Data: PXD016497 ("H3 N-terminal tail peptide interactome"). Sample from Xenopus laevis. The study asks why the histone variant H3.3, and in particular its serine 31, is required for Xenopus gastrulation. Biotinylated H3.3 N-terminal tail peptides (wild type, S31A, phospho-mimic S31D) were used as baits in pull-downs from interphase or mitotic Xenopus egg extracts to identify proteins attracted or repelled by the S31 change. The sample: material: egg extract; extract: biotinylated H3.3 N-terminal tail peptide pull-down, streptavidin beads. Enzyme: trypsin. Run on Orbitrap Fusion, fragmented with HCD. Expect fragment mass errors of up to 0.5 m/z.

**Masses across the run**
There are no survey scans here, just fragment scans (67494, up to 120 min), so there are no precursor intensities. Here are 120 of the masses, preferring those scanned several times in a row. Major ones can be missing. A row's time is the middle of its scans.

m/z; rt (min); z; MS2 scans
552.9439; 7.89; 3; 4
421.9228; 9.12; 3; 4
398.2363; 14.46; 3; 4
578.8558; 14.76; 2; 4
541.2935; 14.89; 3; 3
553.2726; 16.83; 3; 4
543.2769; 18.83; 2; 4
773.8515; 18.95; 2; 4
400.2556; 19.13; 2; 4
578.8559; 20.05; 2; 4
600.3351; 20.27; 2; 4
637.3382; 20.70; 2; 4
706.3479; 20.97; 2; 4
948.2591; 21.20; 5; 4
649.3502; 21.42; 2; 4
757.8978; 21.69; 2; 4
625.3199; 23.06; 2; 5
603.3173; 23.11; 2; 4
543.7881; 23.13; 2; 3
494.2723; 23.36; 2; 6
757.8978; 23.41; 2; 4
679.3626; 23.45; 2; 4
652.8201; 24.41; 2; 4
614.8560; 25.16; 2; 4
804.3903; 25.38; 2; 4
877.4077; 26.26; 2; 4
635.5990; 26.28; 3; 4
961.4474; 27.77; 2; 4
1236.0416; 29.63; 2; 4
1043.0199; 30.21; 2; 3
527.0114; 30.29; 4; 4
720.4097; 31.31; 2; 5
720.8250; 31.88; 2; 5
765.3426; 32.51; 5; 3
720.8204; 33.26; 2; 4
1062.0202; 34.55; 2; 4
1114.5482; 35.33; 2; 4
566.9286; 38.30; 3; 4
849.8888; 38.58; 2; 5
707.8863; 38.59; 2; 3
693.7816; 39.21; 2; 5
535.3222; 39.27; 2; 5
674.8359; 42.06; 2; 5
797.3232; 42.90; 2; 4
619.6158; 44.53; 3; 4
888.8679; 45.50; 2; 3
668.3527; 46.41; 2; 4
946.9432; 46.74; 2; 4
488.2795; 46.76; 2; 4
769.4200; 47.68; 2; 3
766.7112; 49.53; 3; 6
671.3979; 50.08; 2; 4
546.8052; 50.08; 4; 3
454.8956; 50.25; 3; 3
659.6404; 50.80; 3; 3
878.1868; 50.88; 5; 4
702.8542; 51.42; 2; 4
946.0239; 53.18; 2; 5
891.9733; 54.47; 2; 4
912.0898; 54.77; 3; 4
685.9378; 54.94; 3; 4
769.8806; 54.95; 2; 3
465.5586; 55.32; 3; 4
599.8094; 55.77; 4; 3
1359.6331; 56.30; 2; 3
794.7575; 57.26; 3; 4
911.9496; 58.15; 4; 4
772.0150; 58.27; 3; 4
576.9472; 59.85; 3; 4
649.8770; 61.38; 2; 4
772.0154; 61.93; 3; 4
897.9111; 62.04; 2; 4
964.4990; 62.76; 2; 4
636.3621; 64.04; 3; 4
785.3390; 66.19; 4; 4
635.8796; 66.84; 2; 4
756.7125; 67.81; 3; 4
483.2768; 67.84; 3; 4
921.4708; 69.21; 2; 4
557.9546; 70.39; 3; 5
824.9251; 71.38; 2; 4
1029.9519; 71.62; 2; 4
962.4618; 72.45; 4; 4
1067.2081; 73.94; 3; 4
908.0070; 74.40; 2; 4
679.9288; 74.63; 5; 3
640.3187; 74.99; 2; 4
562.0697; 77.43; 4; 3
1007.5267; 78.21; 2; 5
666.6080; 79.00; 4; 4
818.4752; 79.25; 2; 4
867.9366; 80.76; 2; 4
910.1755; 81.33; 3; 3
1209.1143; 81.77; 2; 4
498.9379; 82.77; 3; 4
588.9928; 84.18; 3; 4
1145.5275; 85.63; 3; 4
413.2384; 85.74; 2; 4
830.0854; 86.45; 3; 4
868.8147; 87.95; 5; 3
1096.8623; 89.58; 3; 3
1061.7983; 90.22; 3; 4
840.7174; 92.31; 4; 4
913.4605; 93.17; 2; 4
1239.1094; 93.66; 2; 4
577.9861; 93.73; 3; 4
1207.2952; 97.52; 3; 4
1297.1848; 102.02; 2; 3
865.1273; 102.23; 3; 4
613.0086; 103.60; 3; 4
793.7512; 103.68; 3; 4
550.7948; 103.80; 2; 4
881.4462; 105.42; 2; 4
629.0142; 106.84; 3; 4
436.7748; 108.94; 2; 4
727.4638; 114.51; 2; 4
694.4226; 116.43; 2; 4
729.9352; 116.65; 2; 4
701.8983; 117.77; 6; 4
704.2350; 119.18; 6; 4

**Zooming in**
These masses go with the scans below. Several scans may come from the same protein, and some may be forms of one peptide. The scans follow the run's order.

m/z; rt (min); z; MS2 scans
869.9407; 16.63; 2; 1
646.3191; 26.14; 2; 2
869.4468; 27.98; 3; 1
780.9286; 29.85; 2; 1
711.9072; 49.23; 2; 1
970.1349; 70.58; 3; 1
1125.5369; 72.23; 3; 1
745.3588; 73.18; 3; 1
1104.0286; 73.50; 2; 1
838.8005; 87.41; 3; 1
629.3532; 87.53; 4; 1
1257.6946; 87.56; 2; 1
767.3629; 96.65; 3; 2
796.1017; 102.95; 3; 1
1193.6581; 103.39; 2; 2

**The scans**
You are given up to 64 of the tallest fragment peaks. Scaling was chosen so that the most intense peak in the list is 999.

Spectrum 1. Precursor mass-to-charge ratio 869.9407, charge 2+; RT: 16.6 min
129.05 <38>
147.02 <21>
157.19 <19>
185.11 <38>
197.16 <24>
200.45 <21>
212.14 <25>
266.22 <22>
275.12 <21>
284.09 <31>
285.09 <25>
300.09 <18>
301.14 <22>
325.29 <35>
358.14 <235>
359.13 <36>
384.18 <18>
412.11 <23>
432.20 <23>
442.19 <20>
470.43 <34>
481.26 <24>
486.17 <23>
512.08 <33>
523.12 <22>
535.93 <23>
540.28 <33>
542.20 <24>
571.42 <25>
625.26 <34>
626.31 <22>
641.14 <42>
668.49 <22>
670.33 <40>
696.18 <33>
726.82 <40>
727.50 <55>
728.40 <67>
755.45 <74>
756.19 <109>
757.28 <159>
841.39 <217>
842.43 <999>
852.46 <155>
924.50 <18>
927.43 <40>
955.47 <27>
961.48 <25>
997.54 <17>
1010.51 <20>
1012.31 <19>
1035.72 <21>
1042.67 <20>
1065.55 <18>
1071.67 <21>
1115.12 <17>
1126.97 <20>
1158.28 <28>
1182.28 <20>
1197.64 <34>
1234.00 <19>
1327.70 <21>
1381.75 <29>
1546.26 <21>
Labelled peaks: y1 +K 147.02; y4 +PGG 358.14; y8 670.33; y9 +G 727.50; y11 +LS 927.43; y15 1327.70; y16^2 +Q 728.40; b2 +SP 185.11; b3 +V 284.09; b4 +Q 412.11; b5 +Q 540.28; b15 1381.75; y1-H2O 129.05; y5-NH3 442.19; b3-H2O 266.22; b5-NH3 523.12; a2 157.19; y4+i 359.13
Top candidate: SPVQQSNALSGGPGTPGGK
Confidence in the match: firm

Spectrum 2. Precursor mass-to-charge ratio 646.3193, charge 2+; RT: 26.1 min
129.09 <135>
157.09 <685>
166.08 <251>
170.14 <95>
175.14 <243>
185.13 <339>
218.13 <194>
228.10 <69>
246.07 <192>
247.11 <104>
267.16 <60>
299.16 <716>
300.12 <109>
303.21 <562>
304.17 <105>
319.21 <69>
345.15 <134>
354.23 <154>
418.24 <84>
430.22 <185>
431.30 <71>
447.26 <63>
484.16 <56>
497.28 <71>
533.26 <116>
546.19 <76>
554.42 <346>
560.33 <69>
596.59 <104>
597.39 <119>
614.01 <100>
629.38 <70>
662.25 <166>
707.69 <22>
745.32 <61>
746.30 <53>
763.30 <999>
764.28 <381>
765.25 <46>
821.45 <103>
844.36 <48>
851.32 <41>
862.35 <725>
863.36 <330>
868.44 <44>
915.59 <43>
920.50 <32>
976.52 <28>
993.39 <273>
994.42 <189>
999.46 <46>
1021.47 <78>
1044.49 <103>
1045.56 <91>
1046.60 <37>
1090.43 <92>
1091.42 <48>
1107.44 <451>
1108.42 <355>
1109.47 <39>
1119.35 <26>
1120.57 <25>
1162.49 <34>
Labelled peaks: y1 +R 175.14; y2 +K 303.21; y3 +D 418.24; y4 +D 533.26; y5 +E 662.25; y6 +T 763.30; y7 +V 862.35; y8 +M 993.39; y8^2 497.28; y9 +N 1107.44; y9^2 554.42; b2 +AI 185.13; b3 +N 299.16; b4 +M 430.22; y6-H2O 745.32; y7-H2O 844.36; y8-NH3 976.52; y9-NH3 1090.43; a2 157.09; b4+i 431.30; y6+i 764.28; y7+i 863.36; y8+i 994.42; y9-NH3+i 1091.42; y9+i 1108.42
Top candidate: AINMVTEDDKR
Confidence in the match: firm

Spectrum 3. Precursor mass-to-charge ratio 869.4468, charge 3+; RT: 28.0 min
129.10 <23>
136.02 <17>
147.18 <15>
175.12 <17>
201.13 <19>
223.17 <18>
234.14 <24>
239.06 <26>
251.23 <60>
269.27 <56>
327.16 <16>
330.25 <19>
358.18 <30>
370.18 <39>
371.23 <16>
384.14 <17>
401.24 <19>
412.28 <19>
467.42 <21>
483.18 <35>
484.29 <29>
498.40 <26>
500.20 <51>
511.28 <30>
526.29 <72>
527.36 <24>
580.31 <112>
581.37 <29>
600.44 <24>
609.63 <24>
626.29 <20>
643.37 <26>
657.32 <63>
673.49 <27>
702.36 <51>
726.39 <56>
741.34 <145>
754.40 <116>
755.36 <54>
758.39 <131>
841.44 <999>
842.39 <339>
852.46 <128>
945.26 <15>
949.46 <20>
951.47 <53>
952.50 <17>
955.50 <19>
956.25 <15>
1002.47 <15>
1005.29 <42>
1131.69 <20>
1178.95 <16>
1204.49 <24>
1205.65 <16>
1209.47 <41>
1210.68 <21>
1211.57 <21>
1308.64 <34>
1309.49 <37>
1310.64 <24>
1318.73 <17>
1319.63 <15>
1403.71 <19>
Labelled peaks: y2 +HI 269.27; y3 +T 370.18; y4 +L 483.18; y5 +P 580.31; y9 951.47; y14 1318.73; b6 702.36; b8 +HY 1002.47; b12^2 673.49; b14-H2O^2 741.34; imm. Y 136.02; y5+i 581.37; y9+i 952.50; y14+i 1319.63
Top candidate: LHSVHQHYQSAGGPGVNGTVPLTHI
Confidence in the match: firm

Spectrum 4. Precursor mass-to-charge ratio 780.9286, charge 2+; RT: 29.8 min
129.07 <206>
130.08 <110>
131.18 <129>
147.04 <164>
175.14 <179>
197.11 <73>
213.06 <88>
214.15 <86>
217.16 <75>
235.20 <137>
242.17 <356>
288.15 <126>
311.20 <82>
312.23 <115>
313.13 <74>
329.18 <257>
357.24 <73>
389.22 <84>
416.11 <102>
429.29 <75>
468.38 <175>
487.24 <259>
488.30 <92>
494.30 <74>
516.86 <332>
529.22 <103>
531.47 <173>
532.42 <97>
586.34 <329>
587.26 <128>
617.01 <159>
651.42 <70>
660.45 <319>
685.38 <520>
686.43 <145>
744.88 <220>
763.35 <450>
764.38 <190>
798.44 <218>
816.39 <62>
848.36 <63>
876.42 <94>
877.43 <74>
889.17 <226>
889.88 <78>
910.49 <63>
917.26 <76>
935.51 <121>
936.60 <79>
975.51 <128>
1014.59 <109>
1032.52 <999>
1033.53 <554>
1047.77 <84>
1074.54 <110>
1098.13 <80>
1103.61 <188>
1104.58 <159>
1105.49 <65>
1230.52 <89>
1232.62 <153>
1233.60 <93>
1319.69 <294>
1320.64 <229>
Labelled peaks: y1 +R 175.14; y5 487.24; y6 +V 586.34; y7 +V 685.38; y8 +I 798.44; y9 +H 935.51; y9^2 468.38; y10 +P 1032.52; y10^2 516.86; y11 +A 1103.61; y13 +SE 1319.69; y13^2 660.45; b2 +LQ 242.17; b5 +SEA 529.22; b7 +PH 763.35; b8 +I 876.42; b9 +V 975.51; b10 +V 1074.54; y10-H2O 1014.59; y13-H2O^2 651.42; a8 848.36; b3-H2O or y3-H2O 311.20; b3-NH3 or y3-NH3 312.23; y3 or b3 329.18; y12^2 or b12^2 617.01; y12 or b12 1232.62; y5+i 488.30; y6+i 587.26; y7+i 686.43; b7+i 764.38; y9+i 936.60; y10+i 1033.53; y11+i 1104.58; y13+i 1320.64
Top candidate: LQSEAPHIVVGTPGR
Confidence in the match: firm

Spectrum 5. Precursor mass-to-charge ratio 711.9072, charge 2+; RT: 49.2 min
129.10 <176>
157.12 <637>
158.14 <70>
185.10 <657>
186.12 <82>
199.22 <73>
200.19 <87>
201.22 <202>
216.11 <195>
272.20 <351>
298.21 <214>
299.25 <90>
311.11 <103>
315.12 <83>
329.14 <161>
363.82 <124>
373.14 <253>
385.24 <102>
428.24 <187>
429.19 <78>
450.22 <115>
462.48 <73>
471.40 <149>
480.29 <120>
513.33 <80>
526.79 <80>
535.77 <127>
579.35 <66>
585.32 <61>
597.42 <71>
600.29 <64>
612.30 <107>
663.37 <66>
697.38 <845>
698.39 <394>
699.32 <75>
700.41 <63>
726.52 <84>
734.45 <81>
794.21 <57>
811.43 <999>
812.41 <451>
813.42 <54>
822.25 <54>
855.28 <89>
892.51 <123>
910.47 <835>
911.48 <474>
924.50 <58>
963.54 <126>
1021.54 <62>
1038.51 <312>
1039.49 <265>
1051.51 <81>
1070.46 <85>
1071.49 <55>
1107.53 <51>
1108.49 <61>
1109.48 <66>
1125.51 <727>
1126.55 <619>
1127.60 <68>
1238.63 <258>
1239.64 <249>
Labelled peaks: y2 +PR 272.20; y3 +T 373.14; y5 +NL 600.29; y6 +P 697.38; y7 +N 811.43; y8 +V 910.47; y9 +Q 1038.51; y10 +S 1125.51; y11 +L 1238.63; b2 +AI 185.10; b3 +L 298.21; b4 +S 385.24; b5 +Q 513.33; b6 +V 612.30; b7 +N 726.52; y8-H2O 892.51; y9-NH3 1021.54; y10-H2O 1107.53; y10-NH3 1108.49; a2 157.12; y6+i 698.39; y7+i 812.41; y8+i 911.48; y10+i 1126.55; y11+i 1239.64
Top candidate: AILSQVNPNLTPR
Confidence in the match: firm

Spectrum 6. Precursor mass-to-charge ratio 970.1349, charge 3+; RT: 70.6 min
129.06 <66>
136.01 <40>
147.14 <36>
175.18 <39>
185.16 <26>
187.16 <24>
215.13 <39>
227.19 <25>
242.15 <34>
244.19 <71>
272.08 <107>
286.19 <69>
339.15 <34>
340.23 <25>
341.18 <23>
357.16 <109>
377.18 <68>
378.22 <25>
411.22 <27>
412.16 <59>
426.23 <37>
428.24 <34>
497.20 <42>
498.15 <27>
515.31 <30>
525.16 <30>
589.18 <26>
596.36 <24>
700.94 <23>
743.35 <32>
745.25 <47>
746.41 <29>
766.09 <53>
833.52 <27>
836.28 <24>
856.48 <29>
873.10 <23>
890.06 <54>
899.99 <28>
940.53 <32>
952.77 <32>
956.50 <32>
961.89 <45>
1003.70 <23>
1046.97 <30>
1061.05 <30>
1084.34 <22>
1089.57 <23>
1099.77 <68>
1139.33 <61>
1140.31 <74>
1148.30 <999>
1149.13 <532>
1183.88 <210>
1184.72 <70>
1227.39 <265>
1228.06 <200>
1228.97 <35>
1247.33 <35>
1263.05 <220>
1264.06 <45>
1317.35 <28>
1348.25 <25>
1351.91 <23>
Labelled peaks: y1 +R 175.18; y3 +AM 377.18; y5 +PD 589.18; y6 +R 745.25; y9 +TQD 1089.57; y14^2 833.52; y15^2 +L 890.06; y19^2 1099.77; y20^2 +P 1148.30; y21^2 +A 1183.88; y22^2 +S 1227.39; y23^2 +A 1263.05; b2 +VD 215.13; b3 +G 272.08; b6-H2O 525.16; b7-H2O 596.36; a2 187.16; a3 244.19; a4 357.16; imm. Y 136.01; y3+i 378.22; y6+i 746.41
Top candidate: VDGLASAPSSNMLNTVVYTQDRPDAMR
Confidence in the match: firm

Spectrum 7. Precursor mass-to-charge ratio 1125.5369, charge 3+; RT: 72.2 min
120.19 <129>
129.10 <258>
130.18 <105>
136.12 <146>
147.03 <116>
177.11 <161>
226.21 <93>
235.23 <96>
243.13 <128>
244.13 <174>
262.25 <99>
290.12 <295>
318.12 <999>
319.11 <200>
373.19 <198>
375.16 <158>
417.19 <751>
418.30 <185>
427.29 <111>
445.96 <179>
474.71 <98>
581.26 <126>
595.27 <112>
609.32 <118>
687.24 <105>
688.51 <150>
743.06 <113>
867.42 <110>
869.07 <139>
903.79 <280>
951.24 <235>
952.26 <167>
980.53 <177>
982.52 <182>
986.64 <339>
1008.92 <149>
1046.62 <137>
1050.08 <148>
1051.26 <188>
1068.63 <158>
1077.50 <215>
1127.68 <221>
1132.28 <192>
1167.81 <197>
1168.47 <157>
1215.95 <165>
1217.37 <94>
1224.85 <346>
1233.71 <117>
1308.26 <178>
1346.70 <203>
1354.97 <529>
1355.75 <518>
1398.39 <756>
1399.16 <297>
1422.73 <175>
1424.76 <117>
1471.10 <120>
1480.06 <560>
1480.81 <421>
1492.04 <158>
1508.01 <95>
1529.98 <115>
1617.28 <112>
Labelled peaks: y1 +K 147.03; y2 +P 244.13; y6 687.24; y8 +HR 980.53; y9 +P 1077.50; y18^2 986.64; y20^2 +YQ 1132.28; y21^2 +A 1167.81; y22^2 +N 1224.85; y24^2 +PY 1354.97; y24^3 903.79; y25^2 +S 1398.39; y26^2 +Y 1480.06; b3 +[Acetyl]-AGF 318.12; b4 +V 417.19; y1-H2O 129.10; y2-H2O 226.21; y3-H2O 373.19; a3 290.12; imm. F 120.19; imm. Y 136.12; b4+i 418.30
Top candidate: [Acetyl]-AGFVYSPYNAYQGYGGNFGQNPHRPQAFPK
Confidence in the match: good

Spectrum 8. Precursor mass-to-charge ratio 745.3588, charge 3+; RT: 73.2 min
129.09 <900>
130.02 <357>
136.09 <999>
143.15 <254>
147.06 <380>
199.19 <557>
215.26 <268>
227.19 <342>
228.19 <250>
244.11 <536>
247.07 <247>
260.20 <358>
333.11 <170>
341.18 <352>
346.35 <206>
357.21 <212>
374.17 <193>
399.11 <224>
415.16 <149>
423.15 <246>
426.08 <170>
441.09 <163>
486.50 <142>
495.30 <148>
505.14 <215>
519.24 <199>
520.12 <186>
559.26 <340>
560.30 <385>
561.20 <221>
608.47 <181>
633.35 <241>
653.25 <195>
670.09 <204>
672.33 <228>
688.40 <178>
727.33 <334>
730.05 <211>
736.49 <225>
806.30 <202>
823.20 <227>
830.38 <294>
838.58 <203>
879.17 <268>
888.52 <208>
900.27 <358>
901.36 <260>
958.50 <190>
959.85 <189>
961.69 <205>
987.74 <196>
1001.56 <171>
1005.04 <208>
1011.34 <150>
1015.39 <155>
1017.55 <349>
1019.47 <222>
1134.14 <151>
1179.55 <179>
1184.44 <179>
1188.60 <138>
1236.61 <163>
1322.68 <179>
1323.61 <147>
Labelled peaks: y1 +K 147.06; y2 +L 260.20; y3 +Y 423.15; y6^2 +DYQ 415.16; y7 +A 900.27; y11 1322.68; y18^2 1011.34; b18^2 987.74; y1-H2O 129.09; y12-H2O^2 688.40; imm. Y 136.09; y7+i 901.36; y11+i 1323.61
Top candidate: VNENTILGASGDYADYQYLK
Confidence in the match: good

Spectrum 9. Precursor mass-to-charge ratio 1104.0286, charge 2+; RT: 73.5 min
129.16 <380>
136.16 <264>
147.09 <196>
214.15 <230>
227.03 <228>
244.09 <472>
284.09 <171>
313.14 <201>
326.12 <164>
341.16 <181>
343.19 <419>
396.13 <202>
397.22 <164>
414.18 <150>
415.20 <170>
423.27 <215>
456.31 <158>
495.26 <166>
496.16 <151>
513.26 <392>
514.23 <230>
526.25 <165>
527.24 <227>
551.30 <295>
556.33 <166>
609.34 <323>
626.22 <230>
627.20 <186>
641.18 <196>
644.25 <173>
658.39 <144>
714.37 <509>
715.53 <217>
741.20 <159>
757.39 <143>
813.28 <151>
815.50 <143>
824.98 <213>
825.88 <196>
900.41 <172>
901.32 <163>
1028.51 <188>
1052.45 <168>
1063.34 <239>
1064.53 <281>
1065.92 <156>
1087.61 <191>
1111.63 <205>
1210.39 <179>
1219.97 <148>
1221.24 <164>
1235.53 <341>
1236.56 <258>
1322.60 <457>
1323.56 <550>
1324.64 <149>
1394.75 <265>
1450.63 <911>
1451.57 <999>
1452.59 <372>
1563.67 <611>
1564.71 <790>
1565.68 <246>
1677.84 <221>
Labelled peaks: y1 +K 147.09; y3 +YL 423.27; y4 +Q 551.30; y5 +Y 714.37; y7 +AD 900.41; y10 +GDY 1235.53; y11 +S 1322.60; y13 +GA 1450.63; y14 +L 1563.67; b2 +VN 214.15; b3 +E 343.19; b6 +STI 644.25; b7 +L 757.39; y1-H2O 129.16; y10-H2O^2 609.34; b3-NH3 326.12; b5-H2O 513.26; b6-H2O 626.22; imm. Y 136.16; y5+i 715.53; y10+i 1236.56; y13+i 1451.57
Top candidate: VNESTILGASGDYADYQYLK
Confidence in the match: firm

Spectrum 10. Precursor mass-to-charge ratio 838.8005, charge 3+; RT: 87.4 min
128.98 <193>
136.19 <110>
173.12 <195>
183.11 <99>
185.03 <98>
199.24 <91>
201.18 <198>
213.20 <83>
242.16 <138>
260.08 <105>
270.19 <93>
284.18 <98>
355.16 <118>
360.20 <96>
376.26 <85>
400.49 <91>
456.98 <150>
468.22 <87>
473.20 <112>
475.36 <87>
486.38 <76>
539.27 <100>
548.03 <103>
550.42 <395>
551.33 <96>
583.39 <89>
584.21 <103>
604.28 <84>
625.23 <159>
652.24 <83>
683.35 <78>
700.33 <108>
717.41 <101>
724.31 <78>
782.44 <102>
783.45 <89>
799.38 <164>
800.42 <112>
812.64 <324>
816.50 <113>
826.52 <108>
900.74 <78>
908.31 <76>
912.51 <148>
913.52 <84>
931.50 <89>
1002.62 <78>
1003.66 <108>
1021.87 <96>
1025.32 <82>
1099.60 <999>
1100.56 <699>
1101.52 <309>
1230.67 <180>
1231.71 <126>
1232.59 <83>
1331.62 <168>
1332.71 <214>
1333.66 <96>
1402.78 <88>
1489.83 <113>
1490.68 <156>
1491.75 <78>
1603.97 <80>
Labelled peaks: y3 +TKK 376.26; y4 +V 475.36; y5 +E 604.28; y6 +L 717.41; y7 +V 816.50; y8 +D 931.50; y9 +A 1002.62; y10 +P 1099.60; y10^2 550.42; y11 +M 1230.67; y12 +T 1331.62; y13 +A 1402.78; y14 +S 1489.83; y17^2 +VLL 908.31; y19^2 +QV 1021.87; b2 +LS 201.18; b5 +SNA 473.20; b7 +QV 700.33; b8 +V 799.38; b9 +L 912.51; b2-H2O 183.11; b3-H2O 270.19; b6-NH3 584.21; b7-NH3 683.35; b8-NH3 782.44; a2 173.12; a3 260.08; b12-H2O^2 or b6-H2O 583.39; y10+i 1100.56; y11+i 1231.71
Top candidate: LSSNAQVVLLSATMPADVLEVTKK
Confidence in the match: firm

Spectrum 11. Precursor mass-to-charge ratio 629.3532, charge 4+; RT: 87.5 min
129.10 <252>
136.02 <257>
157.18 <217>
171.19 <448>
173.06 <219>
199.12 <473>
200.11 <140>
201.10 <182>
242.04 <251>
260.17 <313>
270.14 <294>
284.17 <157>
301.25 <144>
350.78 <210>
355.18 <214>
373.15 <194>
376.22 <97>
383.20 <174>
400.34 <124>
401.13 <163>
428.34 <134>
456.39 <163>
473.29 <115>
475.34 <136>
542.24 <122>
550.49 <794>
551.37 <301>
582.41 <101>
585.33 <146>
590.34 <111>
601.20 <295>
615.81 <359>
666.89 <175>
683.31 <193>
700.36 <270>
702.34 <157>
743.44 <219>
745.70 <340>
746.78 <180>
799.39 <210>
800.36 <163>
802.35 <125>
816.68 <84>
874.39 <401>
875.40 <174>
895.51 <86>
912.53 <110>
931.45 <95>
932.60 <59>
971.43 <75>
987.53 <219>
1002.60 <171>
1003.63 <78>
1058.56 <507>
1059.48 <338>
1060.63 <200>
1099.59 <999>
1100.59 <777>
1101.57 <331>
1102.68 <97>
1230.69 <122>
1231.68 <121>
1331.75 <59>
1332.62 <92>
Same neutral mass as scan 10, in a different charge state and at about the same time. The peaks in common include that scan's y4, y7, y8, y9, y10, y10^2, y11 and y12.
Labelled peaks: y3 +TKK 376.22; y4 +V 475.34; y7 +VLE 816.68; y8 +D 931.45; y9 +A 1002.60; y10 +P 1099.59; y10^2 550.49; y11 +M 1230.69; y11^2 615.81; y12 +T 1331.75; y13^2 +A 702.34; y14^2 +S 745.70; y15^2 +L 802.35; y21^3 743.44; b2 +LS 201.10; b5 +SNA 473.29; b6 +Q 601.20; b7 +V 700.36; b8 +V 799.39; b9 +L 912.53; y1-H2O 129.10; b3-H2O 270.14; b7-NH3 683.31; b9-NH3 895.51; a2 173.06; a3 260.17; y8+i 932.60; y9+i 1003.63; y10+i 1100.59
Top candidate: LSSNAQVVLLSATMPADVLEVTKK
Confidence in the match: firm

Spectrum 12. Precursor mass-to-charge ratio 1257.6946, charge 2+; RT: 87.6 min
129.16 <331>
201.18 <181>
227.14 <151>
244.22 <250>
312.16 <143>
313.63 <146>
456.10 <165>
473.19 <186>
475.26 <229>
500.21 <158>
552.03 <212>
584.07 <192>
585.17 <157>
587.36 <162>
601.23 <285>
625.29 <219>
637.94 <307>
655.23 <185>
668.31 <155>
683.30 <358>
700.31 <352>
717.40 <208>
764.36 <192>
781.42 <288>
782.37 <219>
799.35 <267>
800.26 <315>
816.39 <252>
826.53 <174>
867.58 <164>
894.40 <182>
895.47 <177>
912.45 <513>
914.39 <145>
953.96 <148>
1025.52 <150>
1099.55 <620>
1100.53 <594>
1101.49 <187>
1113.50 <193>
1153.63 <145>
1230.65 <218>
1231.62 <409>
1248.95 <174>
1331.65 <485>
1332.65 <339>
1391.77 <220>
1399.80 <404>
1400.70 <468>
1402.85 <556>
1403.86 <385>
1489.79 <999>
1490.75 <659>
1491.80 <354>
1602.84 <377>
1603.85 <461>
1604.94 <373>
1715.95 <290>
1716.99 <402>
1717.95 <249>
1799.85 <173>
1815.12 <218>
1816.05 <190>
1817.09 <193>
The same neutral mass as scan 10, at another charge and at about the same time. Shared peaks include scan 10's y4, y6, y7, y10, y11, y12, y13 and y14.
Labelled peaks: y4 475.26; y6 +LE 717.40; y7 +V 816.39; y10 +PAD 1099.55; y11 +M 1230.65; y12 +T 1331.65; y13 +A 1402.85; y14 +S 1489.79; y15 +L 1602.84; y16 +L 1715.95; y17 +V 1815.12; b2 +LS 201.18; b5 +SNA 473.19; b6 +Q 601.23; b7 +V 700.31; b8 +V 799.35; b9 +L 912.45; b10 +L 1025.52; y5-NH3 587.36; y8-NH3 914.39; b5-NH3 456.10; b6-NH3 584.07; b7-NH3 683.30; b8-H2O 781.42; b9-H2O 894.40; prec-H2O^2 1248.95; y12+i 1332.65; y13+i 1403.86; y14+i 1490.75; y15+i 1603.85; y17+i 1816.05
Top candidate: LSSNAQVVLLSATMPADVLEVTKK
Confidence in the match: firm

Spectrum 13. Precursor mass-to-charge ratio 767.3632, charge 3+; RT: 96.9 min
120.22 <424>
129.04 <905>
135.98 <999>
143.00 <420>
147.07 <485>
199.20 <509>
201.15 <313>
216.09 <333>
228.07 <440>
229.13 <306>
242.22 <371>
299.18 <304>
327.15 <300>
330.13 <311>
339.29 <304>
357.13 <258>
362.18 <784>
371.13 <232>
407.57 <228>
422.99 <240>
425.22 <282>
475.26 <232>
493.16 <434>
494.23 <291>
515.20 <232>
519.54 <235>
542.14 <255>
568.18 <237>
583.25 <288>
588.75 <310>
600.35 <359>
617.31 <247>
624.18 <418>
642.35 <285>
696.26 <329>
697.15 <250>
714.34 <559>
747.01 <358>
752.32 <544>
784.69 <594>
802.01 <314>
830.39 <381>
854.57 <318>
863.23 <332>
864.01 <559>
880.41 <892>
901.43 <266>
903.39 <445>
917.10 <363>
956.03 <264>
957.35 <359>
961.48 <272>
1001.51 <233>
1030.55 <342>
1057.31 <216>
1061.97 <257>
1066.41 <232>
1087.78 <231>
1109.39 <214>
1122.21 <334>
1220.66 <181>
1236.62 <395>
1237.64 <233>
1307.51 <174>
Labelled peaks: y1 +K 147.07; y3 +SQ 362.18; y4 +M 493.16; y5 +M 624.18; y6 +Q 752.32; y7 +Q 880.41; b3 +AVG 228.07; b4 +V 327.15; b6 +SQ 542.14; b9 +LDM 901.43; b13 1307.51; y1-H2O 129.04; y4-H2O 475.26; y11 or b12 1236.62; imm. Y 135.98
Top candidate: AVGVSQLDMYGDALQQMMSQK
Confidence in the match: firm

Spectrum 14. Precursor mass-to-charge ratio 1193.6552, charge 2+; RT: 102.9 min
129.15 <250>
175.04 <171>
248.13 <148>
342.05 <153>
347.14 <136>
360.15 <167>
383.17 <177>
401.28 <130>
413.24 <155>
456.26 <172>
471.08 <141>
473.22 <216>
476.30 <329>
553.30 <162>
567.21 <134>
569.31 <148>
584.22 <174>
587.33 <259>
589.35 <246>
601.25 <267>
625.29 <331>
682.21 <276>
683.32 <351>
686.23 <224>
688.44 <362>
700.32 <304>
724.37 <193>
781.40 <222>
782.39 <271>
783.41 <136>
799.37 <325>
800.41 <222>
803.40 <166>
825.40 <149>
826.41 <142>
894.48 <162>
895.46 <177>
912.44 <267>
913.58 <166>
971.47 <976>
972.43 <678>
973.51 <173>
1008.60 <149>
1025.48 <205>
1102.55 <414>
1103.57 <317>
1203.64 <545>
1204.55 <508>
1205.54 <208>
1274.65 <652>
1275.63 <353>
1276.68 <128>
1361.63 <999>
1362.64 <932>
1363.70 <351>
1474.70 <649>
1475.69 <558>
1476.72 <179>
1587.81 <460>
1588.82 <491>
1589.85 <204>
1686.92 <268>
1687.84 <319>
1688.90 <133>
Against scan 12, this peptide measures about 128.08 Da lighter. Shared peaks include scan 12's b5, b6, b7, b8, b9 and b10. Moved by the same mass: that scan's y4 to 347.14 (y3 here), y6 to 589.35 (y5 here), y7 to 688.44 (y6 here), y10 to 971.47 (y9 here), y11 to 1102.55 (y10 here).
Labelled peaks: y2 +TK 248.13; y3 +V 347.14; y4 +E 476.30; y5 +L 589.35; y6 +V 688.44; y7 +D 803.40; y9 +PA 971.47; y10 +M 1102.55; y11 +T 1203.64; y12 +A 1274.65; y13 +S 1361.63; y14 +L 1474.70; y15 +L 1587.81; y16 +V 1686.92; b5 473.22; b6 +Q 601.25; b7 +V 700.32; b8 +V 799.37; b9 +L 912.44; b10 +L 1025.48; y1-H2O 129.15; b5-NH3 456.26; b6-NH3 584.22; b7-H2O 682.21; b7-NH3 683.32; b8-H2O 781.40; b8-NH3 782.39; b9-H2O 894.48; b9-NH3 895.46; b10-NH3 1008.60; b8-NH3+i 783.41; b9+i 913.58; y9+i 972.43; y10+i 1103.57; y11+i 1204.55; y12+i 1275.63; y13+i 1362.64; y14+i 1475.69; y15+i 1588.82; y16+i 1687.84
Top candidate: LSSNAQVVLLSATMPADVLEVTK
Confidence in the match: good

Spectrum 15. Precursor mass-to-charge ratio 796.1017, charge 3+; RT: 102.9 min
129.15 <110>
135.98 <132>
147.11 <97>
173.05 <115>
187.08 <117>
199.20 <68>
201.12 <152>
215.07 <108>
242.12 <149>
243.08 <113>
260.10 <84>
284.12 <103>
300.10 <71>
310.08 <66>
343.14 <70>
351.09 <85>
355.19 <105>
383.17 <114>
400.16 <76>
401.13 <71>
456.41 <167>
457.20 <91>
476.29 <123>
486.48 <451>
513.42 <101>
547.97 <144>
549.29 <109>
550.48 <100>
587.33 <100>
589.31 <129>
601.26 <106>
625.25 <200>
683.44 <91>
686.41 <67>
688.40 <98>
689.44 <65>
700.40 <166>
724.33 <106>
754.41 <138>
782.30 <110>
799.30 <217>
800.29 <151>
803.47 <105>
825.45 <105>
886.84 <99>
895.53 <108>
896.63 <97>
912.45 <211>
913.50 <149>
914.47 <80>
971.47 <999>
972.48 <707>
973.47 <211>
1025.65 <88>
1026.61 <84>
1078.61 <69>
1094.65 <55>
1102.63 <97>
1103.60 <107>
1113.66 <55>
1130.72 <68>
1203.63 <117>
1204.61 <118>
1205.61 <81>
The same neutral mass as scan 14, at another charge and at about the same time. Recurring here: scan 14's b10, y4, y5, y6, y7, y9, y10 and y11.
Labelled peaks: y1 +K 147.11; y4 +EVT 476.29; y5 +L 589.31; y6 +V 688.40; y7 +D 803.47; y9 +PA 971.47; y9^2 486.48; y10 +M 1102.63; y11 +T 1203.63; b2 +LS 201.12; b6 601.26; b7 +V 700.40; b8 +V 799.30; b8^2 400.16; b9 +L 912.45; b10 +L 1025.65; b11-H2O 1094.65; b11-H2O^2 547.97; a2 173.05; a3 260.10; b9+i 913.50; y9+i 972.48
Top candidate: LSSNAQVVLLSATMPADVLEVTK
Confidence in the match: firm

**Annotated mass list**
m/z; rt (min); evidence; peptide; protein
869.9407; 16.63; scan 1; SPVQQSNALSGGPGTPGGK; sox3-b
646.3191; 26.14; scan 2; AINMVTEDDKR; eif4a1.L
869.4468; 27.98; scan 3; LHSVHQHYQSAGGPGVNGTVPLTHI; sox3-b
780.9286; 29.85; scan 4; LQSEAPHIVVGTPGR; eif4a1.L
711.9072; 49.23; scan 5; AILSQVNPNLTPR; zar2.S (or a close relative)
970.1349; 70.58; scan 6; VDGLASAPSSNMLNTVVYTQDRPDAMR; mideas.L
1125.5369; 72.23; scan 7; [Acetyl]-AGFVYSPYNAYQGYGGNFGQNPHRPQAFPK; zar2.S
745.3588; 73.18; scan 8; VNENTILGASGDYADYQYLK; psmb4
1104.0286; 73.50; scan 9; VNESTILGASGDYADYQYLK; a variant or close relative of psmb4
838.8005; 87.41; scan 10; LSSNAQVVLLSATMPADVLEVTKK; eif4a1.L
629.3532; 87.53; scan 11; LSSNAQVVLLSATMPADVLEVTKK; eif4a1.L
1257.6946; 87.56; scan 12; LSSNAQVVLLSATMPADVLEVTKK; eif4a1.L
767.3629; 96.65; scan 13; AVGVSQLDMYGDALQQMMSQK; mideas.L
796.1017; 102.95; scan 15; LSSNAQVVLLSATMPADVLEVTK; eif4a1.L
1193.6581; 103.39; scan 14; LSSNAQVVLLSATMPADVLEVTK; eif4a1.L

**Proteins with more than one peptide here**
- Scans 1 and 3: 2 peptides of Transcription factor Sox-3-B (sox3-b, Q5FWM3). These scans cover residues 11-29 and 283-307 of its 307 residues.
- Scans 2, 4, 10, 11, 12, 14 and 15: 4 peptides of RNA helicase (eif4a1.L, Q6NU02). These scans cover residues 147-161, 203-226 and 372-382 of its 406 residues.
- Scans 5 and 7: 2 peptides of Zygote arrest protein 2.S (zar2.S, C0SPG1). These scans cover residues 2-31 and 59-71 of its 302 residues. 1 of the peptides could also come from a close relative.
- Scans 6 and 13: 2 peptides of Mitotic deacetylase-associated SANT domain protein isoform X1 (mideas.L, A0A8J0TLL8). These scans cover residues 57-83 and 140-160 of its 1080 residues.
- Scans 8 and 9: 2 peptides of Proteasome subunit beta type-4 (psmb4, P28024) or of its close relatives.